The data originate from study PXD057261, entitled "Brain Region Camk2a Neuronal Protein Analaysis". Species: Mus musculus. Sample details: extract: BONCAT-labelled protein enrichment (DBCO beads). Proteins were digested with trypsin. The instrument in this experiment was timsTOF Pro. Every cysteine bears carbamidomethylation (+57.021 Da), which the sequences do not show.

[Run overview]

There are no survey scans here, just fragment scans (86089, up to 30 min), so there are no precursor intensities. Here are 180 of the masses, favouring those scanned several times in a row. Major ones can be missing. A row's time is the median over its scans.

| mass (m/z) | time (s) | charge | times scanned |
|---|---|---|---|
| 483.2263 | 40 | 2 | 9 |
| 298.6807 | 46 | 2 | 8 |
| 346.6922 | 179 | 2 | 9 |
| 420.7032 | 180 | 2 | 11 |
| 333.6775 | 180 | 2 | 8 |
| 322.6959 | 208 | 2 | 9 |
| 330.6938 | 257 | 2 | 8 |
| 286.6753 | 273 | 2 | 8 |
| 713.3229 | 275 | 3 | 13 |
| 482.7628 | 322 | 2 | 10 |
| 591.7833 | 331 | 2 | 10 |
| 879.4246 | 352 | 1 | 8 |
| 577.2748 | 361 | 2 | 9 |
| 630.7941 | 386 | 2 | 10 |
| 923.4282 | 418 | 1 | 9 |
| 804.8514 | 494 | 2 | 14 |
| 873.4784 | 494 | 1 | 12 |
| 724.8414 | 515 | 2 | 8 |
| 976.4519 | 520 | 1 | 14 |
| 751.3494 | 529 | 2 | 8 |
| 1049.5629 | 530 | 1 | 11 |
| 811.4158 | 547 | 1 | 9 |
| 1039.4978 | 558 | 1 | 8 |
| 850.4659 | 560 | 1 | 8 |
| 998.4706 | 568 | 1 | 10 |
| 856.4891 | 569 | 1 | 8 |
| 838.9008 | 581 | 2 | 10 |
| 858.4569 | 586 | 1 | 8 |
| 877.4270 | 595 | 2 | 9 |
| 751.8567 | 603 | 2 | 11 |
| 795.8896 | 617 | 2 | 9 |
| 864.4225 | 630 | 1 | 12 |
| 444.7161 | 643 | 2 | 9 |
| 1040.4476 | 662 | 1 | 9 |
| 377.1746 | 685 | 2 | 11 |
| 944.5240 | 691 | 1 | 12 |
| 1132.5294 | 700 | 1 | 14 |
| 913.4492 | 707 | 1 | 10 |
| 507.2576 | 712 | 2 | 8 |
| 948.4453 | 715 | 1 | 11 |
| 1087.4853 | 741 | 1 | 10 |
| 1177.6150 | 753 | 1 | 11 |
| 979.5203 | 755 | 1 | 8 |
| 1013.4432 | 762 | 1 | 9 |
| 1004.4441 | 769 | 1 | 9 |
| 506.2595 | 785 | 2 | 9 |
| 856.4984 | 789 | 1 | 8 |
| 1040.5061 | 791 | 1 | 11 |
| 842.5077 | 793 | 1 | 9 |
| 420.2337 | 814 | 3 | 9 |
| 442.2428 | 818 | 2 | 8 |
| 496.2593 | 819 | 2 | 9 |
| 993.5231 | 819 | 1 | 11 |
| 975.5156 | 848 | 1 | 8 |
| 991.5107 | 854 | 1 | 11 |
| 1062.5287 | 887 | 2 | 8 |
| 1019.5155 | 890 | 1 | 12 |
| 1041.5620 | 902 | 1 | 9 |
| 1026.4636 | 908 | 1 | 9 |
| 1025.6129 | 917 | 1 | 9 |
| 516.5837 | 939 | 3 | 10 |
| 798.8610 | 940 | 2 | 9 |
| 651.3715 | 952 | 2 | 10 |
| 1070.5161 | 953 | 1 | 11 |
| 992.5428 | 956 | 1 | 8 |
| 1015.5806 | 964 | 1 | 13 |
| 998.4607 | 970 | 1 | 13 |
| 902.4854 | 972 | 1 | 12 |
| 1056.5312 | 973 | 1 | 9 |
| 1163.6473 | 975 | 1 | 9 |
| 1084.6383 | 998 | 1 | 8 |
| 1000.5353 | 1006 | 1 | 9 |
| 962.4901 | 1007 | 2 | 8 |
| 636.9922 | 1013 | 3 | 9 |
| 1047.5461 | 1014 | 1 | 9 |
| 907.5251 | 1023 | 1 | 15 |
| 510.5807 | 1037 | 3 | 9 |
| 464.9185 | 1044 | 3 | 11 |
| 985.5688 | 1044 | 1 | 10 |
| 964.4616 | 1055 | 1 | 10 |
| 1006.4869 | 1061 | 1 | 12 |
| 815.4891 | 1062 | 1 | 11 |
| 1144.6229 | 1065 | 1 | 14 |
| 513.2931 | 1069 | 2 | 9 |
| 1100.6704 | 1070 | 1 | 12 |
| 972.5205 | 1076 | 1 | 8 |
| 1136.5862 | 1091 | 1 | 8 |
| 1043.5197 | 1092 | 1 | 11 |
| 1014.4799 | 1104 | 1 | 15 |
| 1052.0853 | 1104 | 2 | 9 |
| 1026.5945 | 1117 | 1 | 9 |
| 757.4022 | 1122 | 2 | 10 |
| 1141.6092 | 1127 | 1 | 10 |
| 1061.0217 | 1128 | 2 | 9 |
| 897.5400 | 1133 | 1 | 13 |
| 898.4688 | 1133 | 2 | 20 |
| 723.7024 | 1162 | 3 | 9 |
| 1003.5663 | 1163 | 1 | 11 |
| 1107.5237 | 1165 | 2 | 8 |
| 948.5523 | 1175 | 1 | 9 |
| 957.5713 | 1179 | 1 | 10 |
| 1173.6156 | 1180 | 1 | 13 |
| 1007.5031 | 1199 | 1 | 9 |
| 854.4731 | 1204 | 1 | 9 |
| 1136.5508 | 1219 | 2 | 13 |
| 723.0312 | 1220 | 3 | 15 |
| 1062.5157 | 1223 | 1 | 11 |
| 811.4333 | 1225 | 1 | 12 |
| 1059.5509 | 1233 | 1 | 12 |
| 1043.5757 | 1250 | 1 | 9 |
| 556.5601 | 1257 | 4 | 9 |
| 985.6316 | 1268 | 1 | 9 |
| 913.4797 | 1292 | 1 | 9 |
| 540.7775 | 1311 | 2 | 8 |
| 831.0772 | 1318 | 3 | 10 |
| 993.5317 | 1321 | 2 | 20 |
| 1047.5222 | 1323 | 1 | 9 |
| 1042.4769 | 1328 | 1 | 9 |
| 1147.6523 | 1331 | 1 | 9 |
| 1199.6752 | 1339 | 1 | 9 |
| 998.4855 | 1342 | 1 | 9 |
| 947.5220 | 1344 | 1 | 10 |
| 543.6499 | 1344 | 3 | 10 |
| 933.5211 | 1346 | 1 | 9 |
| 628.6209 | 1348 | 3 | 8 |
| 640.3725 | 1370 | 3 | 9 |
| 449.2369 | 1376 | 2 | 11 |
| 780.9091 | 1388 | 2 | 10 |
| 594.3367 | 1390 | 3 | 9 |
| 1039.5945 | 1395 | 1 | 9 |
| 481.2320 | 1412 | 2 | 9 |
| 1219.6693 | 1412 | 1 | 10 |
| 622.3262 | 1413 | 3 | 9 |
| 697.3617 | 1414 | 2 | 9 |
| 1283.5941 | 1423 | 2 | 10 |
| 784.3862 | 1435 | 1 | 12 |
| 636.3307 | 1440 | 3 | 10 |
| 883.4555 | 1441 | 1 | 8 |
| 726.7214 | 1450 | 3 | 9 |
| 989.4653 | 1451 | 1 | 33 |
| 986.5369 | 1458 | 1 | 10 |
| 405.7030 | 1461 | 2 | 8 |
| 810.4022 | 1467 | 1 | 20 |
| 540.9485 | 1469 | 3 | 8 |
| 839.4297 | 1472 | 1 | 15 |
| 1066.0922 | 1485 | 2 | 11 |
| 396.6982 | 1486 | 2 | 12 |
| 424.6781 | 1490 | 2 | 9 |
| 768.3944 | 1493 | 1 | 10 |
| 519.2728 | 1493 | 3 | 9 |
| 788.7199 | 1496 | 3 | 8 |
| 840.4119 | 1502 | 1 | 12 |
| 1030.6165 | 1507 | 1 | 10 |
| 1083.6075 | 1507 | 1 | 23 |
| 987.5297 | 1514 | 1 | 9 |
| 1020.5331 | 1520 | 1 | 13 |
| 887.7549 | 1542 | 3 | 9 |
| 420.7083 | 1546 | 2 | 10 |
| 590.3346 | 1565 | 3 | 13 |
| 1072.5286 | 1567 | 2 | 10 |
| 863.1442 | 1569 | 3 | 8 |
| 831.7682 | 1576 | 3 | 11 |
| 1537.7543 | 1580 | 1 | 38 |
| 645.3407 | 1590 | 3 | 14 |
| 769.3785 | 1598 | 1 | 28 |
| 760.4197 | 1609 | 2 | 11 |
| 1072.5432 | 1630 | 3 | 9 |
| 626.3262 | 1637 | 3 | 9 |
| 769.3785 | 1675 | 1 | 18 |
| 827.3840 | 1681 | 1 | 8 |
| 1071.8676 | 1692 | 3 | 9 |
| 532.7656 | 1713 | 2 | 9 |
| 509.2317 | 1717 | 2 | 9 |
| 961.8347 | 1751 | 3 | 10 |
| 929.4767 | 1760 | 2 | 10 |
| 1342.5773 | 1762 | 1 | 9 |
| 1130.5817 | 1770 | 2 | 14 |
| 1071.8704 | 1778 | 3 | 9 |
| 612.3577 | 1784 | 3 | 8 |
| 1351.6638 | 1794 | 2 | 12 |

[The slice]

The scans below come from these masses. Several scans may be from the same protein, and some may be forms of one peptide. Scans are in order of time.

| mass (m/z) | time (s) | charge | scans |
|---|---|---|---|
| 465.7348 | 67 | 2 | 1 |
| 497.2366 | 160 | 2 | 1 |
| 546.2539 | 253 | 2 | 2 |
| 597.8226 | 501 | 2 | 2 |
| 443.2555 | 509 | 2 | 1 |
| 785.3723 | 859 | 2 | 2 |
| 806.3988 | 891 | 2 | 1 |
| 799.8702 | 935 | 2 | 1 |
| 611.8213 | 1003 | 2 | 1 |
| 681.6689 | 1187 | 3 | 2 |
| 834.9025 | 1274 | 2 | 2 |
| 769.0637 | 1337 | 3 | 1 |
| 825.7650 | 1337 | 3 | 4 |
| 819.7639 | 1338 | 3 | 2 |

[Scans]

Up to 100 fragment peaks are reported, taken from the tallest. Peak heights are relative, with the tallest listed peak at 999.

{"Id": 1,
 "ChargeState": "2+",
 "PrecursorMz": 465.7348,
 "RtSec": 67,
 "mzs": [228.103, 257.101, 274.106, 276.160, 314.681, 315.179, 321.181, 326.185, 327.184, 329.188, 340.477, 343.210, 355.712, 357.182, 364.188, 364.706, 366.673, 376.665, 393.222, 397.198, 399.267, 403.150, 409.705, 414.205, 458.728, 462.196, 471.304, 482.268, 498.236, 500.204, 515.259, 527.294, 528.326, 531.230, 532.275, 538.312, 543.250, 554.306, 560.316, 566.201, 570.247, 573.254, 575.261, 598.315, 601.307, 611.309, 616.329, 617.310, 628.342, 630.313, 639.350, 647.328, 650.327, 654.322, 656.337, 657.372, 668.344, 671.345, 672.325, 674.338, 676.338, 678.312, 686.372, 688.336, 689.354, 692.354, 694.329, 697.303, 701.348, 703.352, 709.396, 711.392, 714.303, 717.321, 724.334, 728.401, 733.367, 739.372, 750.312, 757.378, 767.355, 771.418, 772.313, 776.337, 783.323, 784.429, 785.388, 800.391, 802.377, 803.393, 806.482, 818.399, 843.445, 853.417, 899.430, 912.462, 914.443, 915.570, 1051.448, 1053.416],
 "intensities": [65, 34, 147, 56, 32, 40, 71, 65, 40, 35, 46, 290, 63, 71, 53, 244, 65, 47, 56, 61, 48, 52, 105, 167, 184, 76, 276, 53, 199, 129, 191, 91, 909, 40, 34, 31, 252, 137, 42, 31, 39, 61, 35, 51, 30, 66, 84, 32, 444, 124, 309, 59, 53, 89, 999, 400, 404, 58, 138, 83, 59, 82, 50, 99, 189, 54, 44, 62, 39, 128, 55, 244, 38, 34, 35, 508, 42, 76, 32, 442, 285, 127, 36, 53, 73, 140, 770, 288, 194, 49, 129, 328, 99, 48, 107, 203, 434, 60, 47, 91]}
Peaks accounted for:
y3 343.210
y4 471.304
y5 528.326
y6 657.372
y6^2 329.188
y7 728.401
y7^2 364.706
y8 843.445
b3 274.106
b4 403.150
y3-NH3 326.185
y6-H2O 639.350
y7-NH3 711.392
b6-H2O 570.247
Interpretation: SDAEGKPAR 0.99
Source protein: Transcription elongation factor A protein-like 5 (Tceal5, Q8CCT4)

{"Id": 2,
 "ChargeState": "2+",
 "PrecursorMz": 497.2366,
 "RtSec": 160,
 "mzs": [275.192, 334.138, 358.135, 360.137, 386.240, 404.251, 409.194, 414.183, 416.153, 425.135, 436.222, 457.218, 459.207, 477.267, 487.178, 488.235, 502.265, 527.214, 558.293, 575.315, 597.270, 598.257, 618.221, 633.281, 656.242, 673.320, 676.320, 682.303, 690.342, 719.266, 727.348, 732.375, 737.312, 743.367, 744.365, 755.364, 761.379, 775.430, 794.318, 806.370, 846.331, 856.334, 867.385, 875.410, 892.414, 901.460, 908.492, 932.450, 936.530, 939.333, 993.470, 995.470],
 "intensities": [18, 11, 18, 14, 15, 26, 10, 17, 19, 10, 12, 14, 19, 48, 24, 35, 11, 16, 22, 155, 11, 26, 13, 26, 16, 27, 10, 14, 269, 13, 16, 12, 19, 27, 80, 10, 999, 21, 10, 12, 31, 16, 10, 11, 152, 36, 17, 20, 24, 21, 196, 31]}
Peaks accounted for:
y3 404.251
y5 575.315
y6 690.342
y7 761.379
y8 892.414
b7 719.266
y3-H2O 386.240
y5-NH3 558.293
y6-NH3 673.320
y7-H2O 743.367
precursor-H2O^2 488.235
precursor 993.470
int ADGN 358.135
Interpretation: TMADGNEKK 0.99
Source protein: 14-3-3 protein eta (Ywhah, P68510)

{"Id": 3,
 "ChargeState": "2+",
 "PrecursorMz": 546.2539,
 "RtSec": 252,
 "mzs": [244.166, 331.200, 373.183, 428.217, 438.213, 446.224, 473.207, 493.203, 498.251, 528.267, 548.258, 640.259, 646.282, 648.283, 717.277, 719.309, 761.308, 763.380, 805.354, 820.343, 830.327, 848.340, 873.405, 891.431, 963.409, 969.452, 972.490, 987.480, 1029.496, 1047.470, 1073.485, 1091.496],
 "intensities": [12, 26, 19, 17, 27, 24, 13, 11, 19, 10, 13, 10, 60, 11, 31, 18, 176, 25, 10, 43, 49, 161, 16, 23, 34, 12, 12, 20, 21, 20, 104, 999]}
Peaks accounted for:
y2 244.166
y3 331.200
y4 446.224
y7 719.309
y8^2 438.213
b3 373.183
b6 646.282
b7 761.308
b8 848.340
b9^2 473.207
y4-H2O 428.217
b8-H2O 830.327
a8 820.343
precursor 1091.496
Interpretation: TDRGTDDSPK 0.99
Source protein: Transcription elongation factor A protein-like 5 (Tceal5, Q8CCT4) (or a close relative)

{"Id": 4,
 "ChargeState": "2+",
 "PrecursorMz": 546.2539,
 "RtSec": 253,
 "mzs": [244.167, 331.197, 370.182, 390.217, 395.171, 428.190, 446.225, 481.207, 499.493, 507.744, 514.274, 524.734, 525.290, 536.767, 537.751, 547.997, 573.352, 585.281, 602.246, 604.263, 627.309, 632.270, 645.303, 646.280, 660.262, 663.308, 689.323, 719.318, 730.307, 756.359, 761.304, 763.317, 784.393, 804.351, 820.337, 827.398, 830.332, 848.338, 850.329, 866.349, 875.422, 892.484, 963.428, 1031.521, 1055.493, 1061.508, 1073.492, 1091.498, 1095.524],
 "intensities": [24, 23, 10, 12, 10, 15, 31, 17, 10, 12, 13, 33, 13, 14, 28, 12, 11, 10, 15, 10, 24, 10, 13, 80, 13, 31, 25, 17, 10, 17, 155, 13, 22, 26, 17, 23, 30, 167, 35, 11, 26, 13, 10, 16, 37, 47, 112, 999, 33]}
The same precursor as scan 3 and at about the same time. Shared peaks include that scan's b6, b7, b8, y2, y3, y4 and y7.
Peaks accounted for:
y2 244.167
y3 331.197
y4 446.225
y7 719.318
y8 875.422
b6 646.280
b7 761.304
b8 848.338
b8-H2O 830.332
precursor 1091.498
Interpretation: TDRGTDDSPK 0.99
Source protein: Transcription elongation factor A protein-like 5 (Tceal5, Q8CCT4) (or a close relative)

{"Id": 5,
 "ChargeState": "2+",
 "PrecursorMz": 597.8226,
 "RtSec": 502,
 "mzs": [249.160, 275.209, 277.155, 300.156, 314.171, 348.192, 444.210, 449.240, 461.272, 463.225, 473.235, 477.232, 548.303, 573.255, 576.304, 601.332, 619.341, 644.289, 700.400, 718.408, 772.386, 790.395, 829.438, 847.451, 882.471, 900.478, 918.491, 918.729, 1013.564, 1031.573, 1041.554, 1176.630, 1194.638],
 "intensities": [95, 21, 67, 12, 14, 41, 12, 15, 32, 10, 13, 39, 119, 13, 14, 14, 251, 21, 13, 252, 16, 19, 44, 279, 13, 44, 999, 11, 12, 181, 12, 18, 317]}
Peaks accounted for:
y2 275.209
y4 461.272
y5 548.303
y6 619.341
y7 718.408
y8 847.451
y9 918.491
y10 1031.573
b2 277.155
b3 348.192
b4 477.232
b5 576.304
y6-H2O 601.332
y7-H2O 700.400
y8-H2O 829.438
y9-H2O 900.478
y10-H2O 1013.564
a2 249.160
a4 449.240
precursor 1194.638
int AEV 300.156
int LAE 314.171
Interpretation: YLAEVASGEKK 0.99
Source protein: 14-3-3 protein eta (Ywhah, P68510)

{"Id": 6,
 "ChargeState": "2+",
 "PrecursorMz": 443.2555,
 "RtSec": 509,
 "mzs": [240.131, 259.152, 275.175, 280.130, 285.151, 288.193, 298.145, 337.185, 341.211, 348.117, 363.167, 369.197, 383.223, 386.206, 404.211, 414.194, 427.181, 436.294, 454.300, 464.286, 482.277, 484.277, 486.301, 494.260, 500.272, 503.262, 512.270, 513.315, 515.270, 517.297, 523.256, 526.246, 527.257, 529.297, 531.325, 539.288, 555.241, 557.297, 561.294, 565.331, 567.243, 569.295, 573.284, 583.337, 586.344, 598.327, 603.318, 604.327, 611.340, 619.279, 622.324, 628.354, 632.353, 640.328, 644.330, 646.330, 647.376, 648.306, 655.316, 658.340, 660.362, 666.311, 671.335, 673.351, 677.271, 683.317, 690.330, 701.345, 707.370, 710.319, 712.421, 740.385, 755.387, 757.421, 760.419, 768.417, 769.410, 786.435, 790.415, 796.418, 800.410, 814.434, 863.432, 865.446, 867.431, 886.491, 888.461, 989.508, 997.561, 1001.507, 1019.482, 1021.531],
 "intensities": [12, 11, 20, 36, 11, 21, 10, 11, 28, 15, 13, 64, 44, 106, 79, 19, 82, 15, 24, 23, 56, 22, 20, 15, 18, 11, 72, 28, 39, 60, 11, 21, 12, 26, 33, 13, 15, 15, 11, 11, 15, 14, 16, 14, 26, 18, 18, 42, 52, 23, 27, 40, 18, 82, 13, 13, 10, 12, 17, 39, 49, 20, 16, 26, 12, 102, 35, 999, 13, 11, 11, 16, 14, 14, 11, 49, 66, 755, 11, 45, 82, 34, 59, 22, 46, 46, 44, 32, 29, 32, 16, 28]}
Peaks accounted for:
y2 275.175
y3 404.211
y4 517.297
y4^2 259.152
y5 604.327
y6 673.351
y7 786.435
b6 611.340
y3-H2O 386.206
y4-NH3 500.272
y7-H2O 768.417
y7-NH3 769.410
b5-H2O 464.286
Interpretation: VIS[Dehydrated]SIEQK 0.70; alternatively VLS[Dehydrated]SIEQK 0.15
I/L variants: identical fragment masses.
Source protein: 14-3-3 protein eta (Ywhah, P68510) (or a close relative), if the peptide is right

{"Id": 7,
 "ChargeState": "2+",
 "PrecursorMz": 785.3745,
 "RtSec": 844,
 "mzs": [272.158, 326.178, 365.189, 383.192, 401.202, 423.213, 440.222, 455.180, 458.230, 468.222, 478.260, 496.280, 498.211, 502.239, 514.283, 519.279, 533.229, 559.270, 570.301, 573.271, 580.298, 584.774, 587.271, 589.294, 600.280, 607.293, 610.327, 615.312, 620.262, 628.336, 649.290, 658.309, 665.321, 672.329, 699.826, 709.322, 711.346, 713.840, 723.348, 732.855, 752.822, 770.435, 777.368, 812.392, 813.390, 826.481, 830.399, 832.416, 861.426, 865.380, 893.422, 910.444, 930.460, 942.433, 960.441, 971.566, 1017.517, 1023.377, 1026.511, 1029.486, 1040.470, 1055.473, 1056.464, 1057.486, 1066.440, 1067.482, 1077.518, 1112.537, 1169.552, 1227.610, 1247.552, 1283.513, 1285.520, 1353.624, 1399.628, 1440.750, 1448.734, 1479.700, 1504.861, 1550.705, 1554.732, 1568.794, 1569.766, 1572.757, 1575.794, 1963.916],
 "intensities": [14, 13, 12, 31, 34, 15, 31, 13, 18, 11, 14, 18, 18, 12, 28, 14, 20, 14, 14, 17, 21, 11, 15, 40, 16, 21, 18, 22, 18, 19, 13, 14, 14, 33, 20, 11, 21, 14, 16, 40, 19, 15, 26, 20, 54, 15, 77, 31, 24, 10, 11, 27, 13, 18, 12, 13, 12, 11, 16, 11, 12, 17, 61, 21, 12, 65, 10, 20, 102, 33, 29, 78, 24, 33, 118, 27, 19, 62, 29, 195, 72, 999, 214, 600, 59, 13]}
Peaks accounted for: no ion series assigned
Interpretation: no peptide assigned

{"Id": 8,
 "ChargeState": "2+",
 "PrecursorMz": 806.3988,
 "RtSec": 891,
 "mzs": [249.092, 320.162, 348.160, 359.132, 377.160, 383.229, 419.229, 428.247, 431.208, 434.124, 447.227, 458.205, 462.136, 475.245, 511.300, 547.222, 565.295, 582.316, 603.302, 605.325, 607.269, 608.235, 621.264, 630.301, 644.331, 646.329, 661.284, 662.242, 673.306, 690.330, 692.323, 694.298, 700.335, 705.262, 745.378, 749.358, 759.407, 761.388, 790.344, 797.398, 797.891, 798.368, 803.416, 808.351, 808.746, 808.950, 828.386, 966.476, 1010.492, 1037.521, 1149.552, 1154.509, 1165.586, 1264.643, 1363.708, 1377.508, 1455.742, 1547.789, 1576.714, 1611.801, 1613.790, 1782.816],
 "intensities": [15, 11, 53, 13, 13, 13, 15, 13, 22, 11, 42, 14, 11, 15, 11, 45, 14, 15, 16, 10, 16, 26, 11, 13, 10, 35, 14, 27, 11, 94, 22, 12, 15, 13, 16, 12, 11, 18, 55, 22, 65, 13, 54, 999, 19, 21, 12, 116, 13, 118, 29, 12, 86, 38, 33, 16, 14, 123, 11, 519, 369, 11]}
Peaks accounted for:
y3 475.245
y6 690.330
y7 803.416
y8 966.476
y9 1037.521
y10 1165.586
y11 1264.643
y12 1363.708
b2 249.092
b3 348.160
b4 447.227
b6 646.329
y6-NH3 673.306
b4-CH4SO 383.229
a3 320.162
precursor-H2O^2 797.398
precursor-NH3^2 797.891
precursor 1611.801
Interpretation: M[Oxidation]TVVQAYIGGTHYR 0.99
Source protein: Plasma membrane calcium-transporting ATPase 4 (Atp2b4, Q6Q477)

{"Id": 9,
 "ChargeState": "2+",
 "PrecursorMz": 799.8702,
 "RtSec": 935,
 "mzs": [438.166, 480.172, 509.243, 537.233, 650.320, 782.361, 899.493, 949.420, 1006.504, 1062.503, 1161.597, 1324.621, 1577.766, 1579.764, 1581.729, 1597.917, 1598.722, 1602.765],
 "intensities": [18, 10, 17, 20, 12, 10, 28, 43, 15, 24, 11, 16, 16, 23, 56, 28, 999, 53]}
Peaks accounted for:
y7 949.420
y8 1062.503
y10 1324.621
b3 438.166
b4 537.233
b5 650.320
a4 509.243
precursor 1598.722
Interpretation: [Gln->pyro-Glu]-QYYVLCNNREEK 0.90
Source protein: ATP-dependent RNA helicase DDX19A (Ddx19a, Q61655)

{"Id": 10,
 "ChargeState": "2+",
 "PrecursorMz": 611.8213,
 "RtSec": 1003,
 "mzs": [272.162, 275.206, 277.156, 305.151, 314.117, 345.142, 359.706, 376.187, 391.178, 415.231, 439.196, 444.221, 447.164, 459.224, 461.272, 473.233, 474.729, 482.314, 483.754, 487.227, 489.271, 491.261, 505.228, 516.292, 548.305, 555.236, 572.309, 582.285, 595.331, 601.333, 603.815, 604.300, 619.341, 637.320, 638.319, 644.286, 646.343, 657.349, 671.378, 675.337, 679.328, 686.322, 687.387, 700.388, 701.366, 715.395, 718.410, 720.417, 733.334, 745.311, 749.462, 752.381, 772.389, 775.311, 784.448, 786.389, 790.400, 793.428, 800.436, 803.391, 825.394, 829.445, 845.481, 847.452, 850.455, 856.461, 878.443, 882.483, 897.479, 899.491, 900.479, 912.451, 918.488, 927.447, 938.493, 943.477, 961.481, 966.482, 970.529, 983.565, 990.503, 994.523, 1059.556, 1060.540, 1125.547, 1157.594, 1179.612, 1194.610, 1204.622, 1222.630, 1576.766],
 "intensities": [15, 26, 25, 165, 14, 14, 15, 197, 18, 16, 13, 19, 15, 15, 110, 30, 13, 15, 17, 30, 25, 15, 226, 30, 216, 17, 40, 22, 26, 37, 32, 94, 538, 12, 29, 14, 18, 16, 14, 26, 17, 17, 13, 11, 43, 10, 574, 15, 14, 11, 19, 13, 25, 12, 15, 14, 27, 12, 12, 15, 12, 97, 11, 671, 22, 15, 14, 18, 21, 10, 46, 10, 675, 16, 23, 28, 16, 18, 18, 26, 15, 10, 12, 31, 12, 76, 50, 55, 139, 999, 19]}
Against scan 5, the neutral mass is about 28.00 Da heavier. The peaks in common include scan 5's y2, y4, y5, y6, y7, y8 and y9. Moved by the same mass: that scan's b2 to 305.151, b3 to 376.187, b4 to 505.228, b5 to 604.300.
Peaks accounted for:
y2 275.206
y4 461.272
y5 548.305
y6 619.341
y7 718.410
y7^2 359.706
y8 847.452
y9 918.488
y10^2 516.292
b2 305.151
b3 376.187
b4 505.228
b5 604.300
b6 675.337
y6-H2O 601.333
y8-H2O 829.445
y8-H2O^2 415.231
y9-H2O 900.479
a2 277.156
precursor 1222.630
int ASGE 345.142
Interpretation: [Formyl]-YLAEVASGEKK 0.90
Source protein: 14-3-3 protein eta (Ywhah, P68510)

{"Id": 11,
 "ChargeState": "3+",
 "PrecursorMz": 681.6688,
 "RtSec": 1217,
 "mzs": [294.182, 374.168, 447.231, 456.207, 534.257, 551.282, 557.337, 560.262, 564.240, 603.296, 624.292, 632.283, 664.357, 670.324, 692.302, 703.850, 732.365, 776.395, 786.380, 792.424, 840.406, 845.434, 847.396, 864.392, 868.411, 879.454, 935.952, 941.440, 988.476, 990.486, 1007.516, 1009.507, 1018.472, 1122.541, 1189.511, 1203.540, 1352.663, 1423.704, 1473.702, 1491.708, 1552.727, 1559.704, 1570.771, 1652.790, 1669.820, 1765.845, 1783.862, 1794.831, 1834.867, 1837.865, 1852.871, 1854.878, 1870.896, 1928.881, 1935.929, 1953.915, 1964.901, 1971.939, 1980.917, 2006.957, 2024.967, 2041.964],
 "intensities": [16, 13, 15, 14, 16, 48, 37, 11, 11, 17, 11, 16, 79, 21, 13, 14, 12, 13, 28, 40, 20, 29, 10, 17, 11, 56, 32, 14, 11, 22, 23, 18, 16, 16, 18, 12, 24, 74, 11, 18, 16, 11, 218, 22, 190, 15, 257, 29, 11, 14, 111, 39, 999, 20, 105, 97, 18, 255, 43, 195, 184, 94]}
Peaks accounted for:
y2 294.182
y4 551.282
y5 664.357
y6 792.424
y7 879.454
y8 1007.516
y9 1122.541
y11 1352.663
y12 1423.704
y13 1570.771
y14 1669.820
y15 1783.862
y16 1870.896
y16^2 935.952
y17 1971.939
b4 374.168
y4-NH3 534.257
y8-NH3 990.486
y13-H2O 1552.727
y14-NH3 1652.790
y15-H2O 1765.845
y16-H2O 1852.871
y17-H2O 1953.915
b5-NH3 456.207
b10-H2O 1018.472
Interpretation: ATSNVFAMVDQSQIQEFK 0.75

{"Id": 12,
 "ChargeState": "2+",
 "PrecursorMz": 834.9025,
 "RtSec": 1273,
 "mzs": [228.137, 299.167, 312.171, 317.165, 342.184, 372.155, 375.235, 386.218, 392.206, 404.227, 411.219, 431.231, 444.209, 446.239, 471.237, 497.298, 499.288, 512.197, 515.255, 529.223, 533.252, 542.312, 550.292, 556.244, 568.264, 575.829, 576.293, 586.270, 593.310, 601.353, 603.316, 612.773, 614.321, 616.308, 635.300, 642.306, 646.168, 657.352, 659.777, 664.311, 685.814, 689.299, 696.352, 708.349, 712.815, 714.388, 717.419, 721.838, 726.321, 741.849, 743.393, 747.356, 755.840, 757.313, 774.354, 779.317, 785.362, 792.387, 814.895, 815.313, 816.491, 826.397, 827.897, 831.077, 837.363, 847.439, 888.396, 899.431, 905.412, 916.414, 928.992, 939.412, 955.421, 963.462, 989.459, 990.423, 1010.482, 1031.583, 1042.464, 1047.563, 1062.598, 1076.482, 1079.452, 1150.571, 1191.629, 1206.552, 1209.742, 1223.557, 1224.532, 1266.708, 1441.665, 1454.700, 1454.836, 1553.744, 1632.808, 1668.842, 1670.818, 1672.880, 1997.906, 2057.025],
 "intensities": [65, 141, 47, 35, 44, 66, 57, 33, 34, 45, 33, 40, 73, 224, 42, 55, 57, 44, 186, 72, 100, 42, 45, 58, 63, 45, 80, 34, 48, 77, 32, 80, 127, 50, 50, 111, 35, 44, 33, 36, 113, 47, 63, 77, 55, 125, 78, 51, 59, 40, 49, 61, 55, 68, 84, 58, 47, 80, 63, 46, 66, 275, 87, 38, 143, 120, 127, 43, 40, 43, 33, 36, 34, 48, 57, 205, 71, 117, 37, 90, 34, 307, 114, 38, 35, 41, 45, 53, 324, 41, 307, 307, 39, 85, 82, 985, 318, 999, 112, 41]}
Peaks accounted for: no ion series assigned
Interpretation: unidentified

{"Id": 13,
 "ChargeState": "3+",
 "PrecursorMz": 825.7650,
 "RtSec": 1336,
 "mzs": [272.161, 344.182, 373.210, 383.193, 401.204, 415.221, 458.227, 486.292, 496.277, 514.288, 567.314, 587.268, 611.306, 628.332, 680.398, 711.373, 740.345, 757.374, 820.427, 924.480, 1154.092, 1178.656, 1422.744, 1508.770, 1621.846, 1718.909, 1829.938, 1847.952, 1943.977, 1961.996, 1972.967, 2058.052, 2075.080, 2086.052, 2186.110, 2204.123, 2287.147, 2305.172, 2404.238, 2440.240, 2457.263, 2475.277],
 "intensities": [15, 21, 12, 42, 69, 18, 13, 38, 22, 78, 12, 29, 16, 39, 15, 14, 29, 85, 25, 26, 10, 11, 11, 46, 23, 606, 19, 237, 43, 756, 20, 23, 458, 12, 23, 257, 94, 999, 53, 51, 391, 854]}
Peaks accounted for:
y5 567.314
y6 680.398
y10 1178.656
y12^2 711.373
y13 1508.770
y14 1621.846
y15 1718.909
y16 1847.952
y16^2 924.480
y17 1961.996
y18 2075.080
y19 2204.123
y20 2305.172
y21 2404.238
b3 272.161
b4 401.204
b5 514.288
b6 628.332
b7 757.374
y16-H2O 1829.938
y17-H2O 1943.977
y18-NH3 2058.052
y19-H2O 2186.110
y20-H2O 2287.147
b4-H2O 383.193
b5-H2O 496.277
b6-NH3 611.306
b7-NH3 740.345
a4 373.210
a5 486.292
precursor 2475.277
int TEL 344.182
int TELN 458.227
Interpretation: AVTELNEPLSNEDRNLLSVAYK 0.99
Source protein: 14-3-3 protein eta (Ywhah, P68510)

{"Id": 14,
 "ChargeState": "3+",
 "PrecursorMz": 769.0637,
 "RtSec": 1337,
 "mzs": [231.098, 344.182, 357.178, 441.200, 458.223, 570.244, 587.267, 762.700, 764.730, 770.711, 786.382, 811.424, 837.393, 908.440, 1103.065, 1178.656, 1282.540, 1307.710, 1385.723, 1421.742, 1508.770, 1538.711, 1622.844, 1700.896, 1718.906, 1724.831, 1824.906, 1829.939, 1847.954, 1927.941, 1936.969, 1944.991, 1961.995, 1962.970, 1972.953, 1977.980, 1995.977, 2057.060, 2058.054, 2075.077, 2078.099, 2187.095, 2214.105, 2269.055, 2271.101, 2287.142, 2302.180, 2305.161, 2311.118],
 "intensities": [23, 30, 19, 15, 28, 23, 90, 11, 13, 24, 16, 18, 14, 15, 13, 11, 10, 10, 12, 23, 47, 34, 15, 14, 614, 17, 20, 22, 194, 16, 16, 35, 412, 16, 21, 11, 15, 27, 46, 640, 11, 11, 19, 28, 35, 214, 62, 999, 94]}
Compared with scan 13, the neutral mass is about 170.10 Da lighter. Shared peaks include scan 13's y10, y13, y15, y16, y17 and y18. Moved by the same mass: that scan's b4 to 231.098 (b2 here), b5 to 344.182 (b3 here), b6 to 458.223 (b4 here), b7 to 587.267 (b5 here).
Peaks accounted for:
y10 1178.656
y12 1421.742
y13 1508.770
y14^2 811.424
y15 1718.906
y16 1847.954
y17 1961.995
y18 2075.077
b2 231.098
b3 344.182
b4 458.223
b5 587.267
y15-H2O 1700.896
y16-H2O 1829.939
y18-H2O 2057.060
y18-NH3 2058.054
y19-NH3 2187.095
b4-NH3 441.200
b5-NH3 570.244
b18-H2O 1977.980
precursor 2305.161
int ELN 357.178
Interpretation: TELNEPLSNEDRNLLSVAYK 0.99
Source protein: 14-3-3 protein eta (Ywhah, P68510)

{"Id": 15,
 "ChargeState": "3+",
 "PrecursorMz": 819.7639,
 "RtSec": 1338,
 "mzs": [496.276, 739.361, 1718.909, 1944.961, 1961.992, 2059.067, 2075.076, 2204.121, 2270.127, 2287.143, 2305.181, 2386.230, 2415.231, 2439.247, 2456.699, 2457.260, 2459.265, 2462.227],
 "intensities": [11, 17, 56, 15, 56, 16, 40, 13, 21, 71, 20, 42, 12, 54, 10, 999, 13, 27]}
Peaks accounted for:
y15 1718.909
y17 1961.992
y18 2075.076
y19 2204.121
y20 2287.143
y21 2386.230
b5 496.276
b7 739.361
y17-NH3 1944.961
y20-NH3 2270.127
precursor 2457.260
Interpretation: AVT[Dehydrated]ELNEPLSNEDRNLLSVAYK 0.35; alternatively AVTE[Dehydrated]LNEPLSNEDRNLLSVAYK 0.05
The doubt is over which residue is modified.
Source protein: 14-3-3 protein eta (Ywhah, P68510), if the peptide is right

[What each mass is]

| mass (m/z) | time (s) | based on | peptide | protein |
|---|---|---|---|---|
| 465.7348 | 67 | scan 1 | SDAEGKPAR | Tceal5 |
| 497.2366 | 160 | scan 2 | TMADGNEKK | Ywhah |
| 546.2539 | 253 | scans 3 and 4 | TDRGTDDSPK | Tceal5 (or a close relative) |
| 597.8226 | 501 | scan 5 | YLAEVASGEKK | Ywhah |
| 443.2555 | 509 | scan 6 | VIS[Dehydrated]SIEQK (uncertain) | Ywhah (or a close relative), if the peptide is right |
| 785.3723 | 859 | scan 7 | unknown | - |
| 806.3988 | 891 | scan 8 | M[Oxidation]TVVQAYIGGTHYR | Atp2b4 |
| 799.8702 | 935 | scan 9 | [Gln->pyro-Glu]-QYYVLCNNREEK | Ddx19a |
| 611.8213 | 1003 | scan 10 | [Formyl]-YLAEVASGEKK | Ywhah |
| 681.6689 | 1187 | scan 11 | ATSNVFAMVDQSQIQEFK (uncertain) | - |
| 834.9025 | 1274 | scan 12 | unknown | - |
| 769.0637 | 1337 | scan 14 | TELNEPLSNEDRNLLSVAYK | Ywhah |
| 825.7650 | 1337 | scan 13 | AVTELNEPLSNEDRNLLSVAYK | Ywhah |
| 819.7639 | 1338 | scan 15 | AVT[Dehydrated]ELNEPLSNEDRNLLSVAYK (only a guess) | Ywhah, if the peptide is right |

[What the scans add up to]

- Scans 1, 3 and 4: 2 peptides of Transcription elongation factor A protein-like 5 (Tceal5, Q8CCT4). These scans cover residues 35-43 and 113-122 of its 200 residues. 1 of the peptides could also come from a close relative.
- Scans 2, 5, 10, 13 and 14: 4 peptides of 14-3-3 protein eta (Ywhah, P68510). These scans cover residues 29-50, 70-78 and 133-143 of its 246 residues. Scans 6 and 15 may belong here too.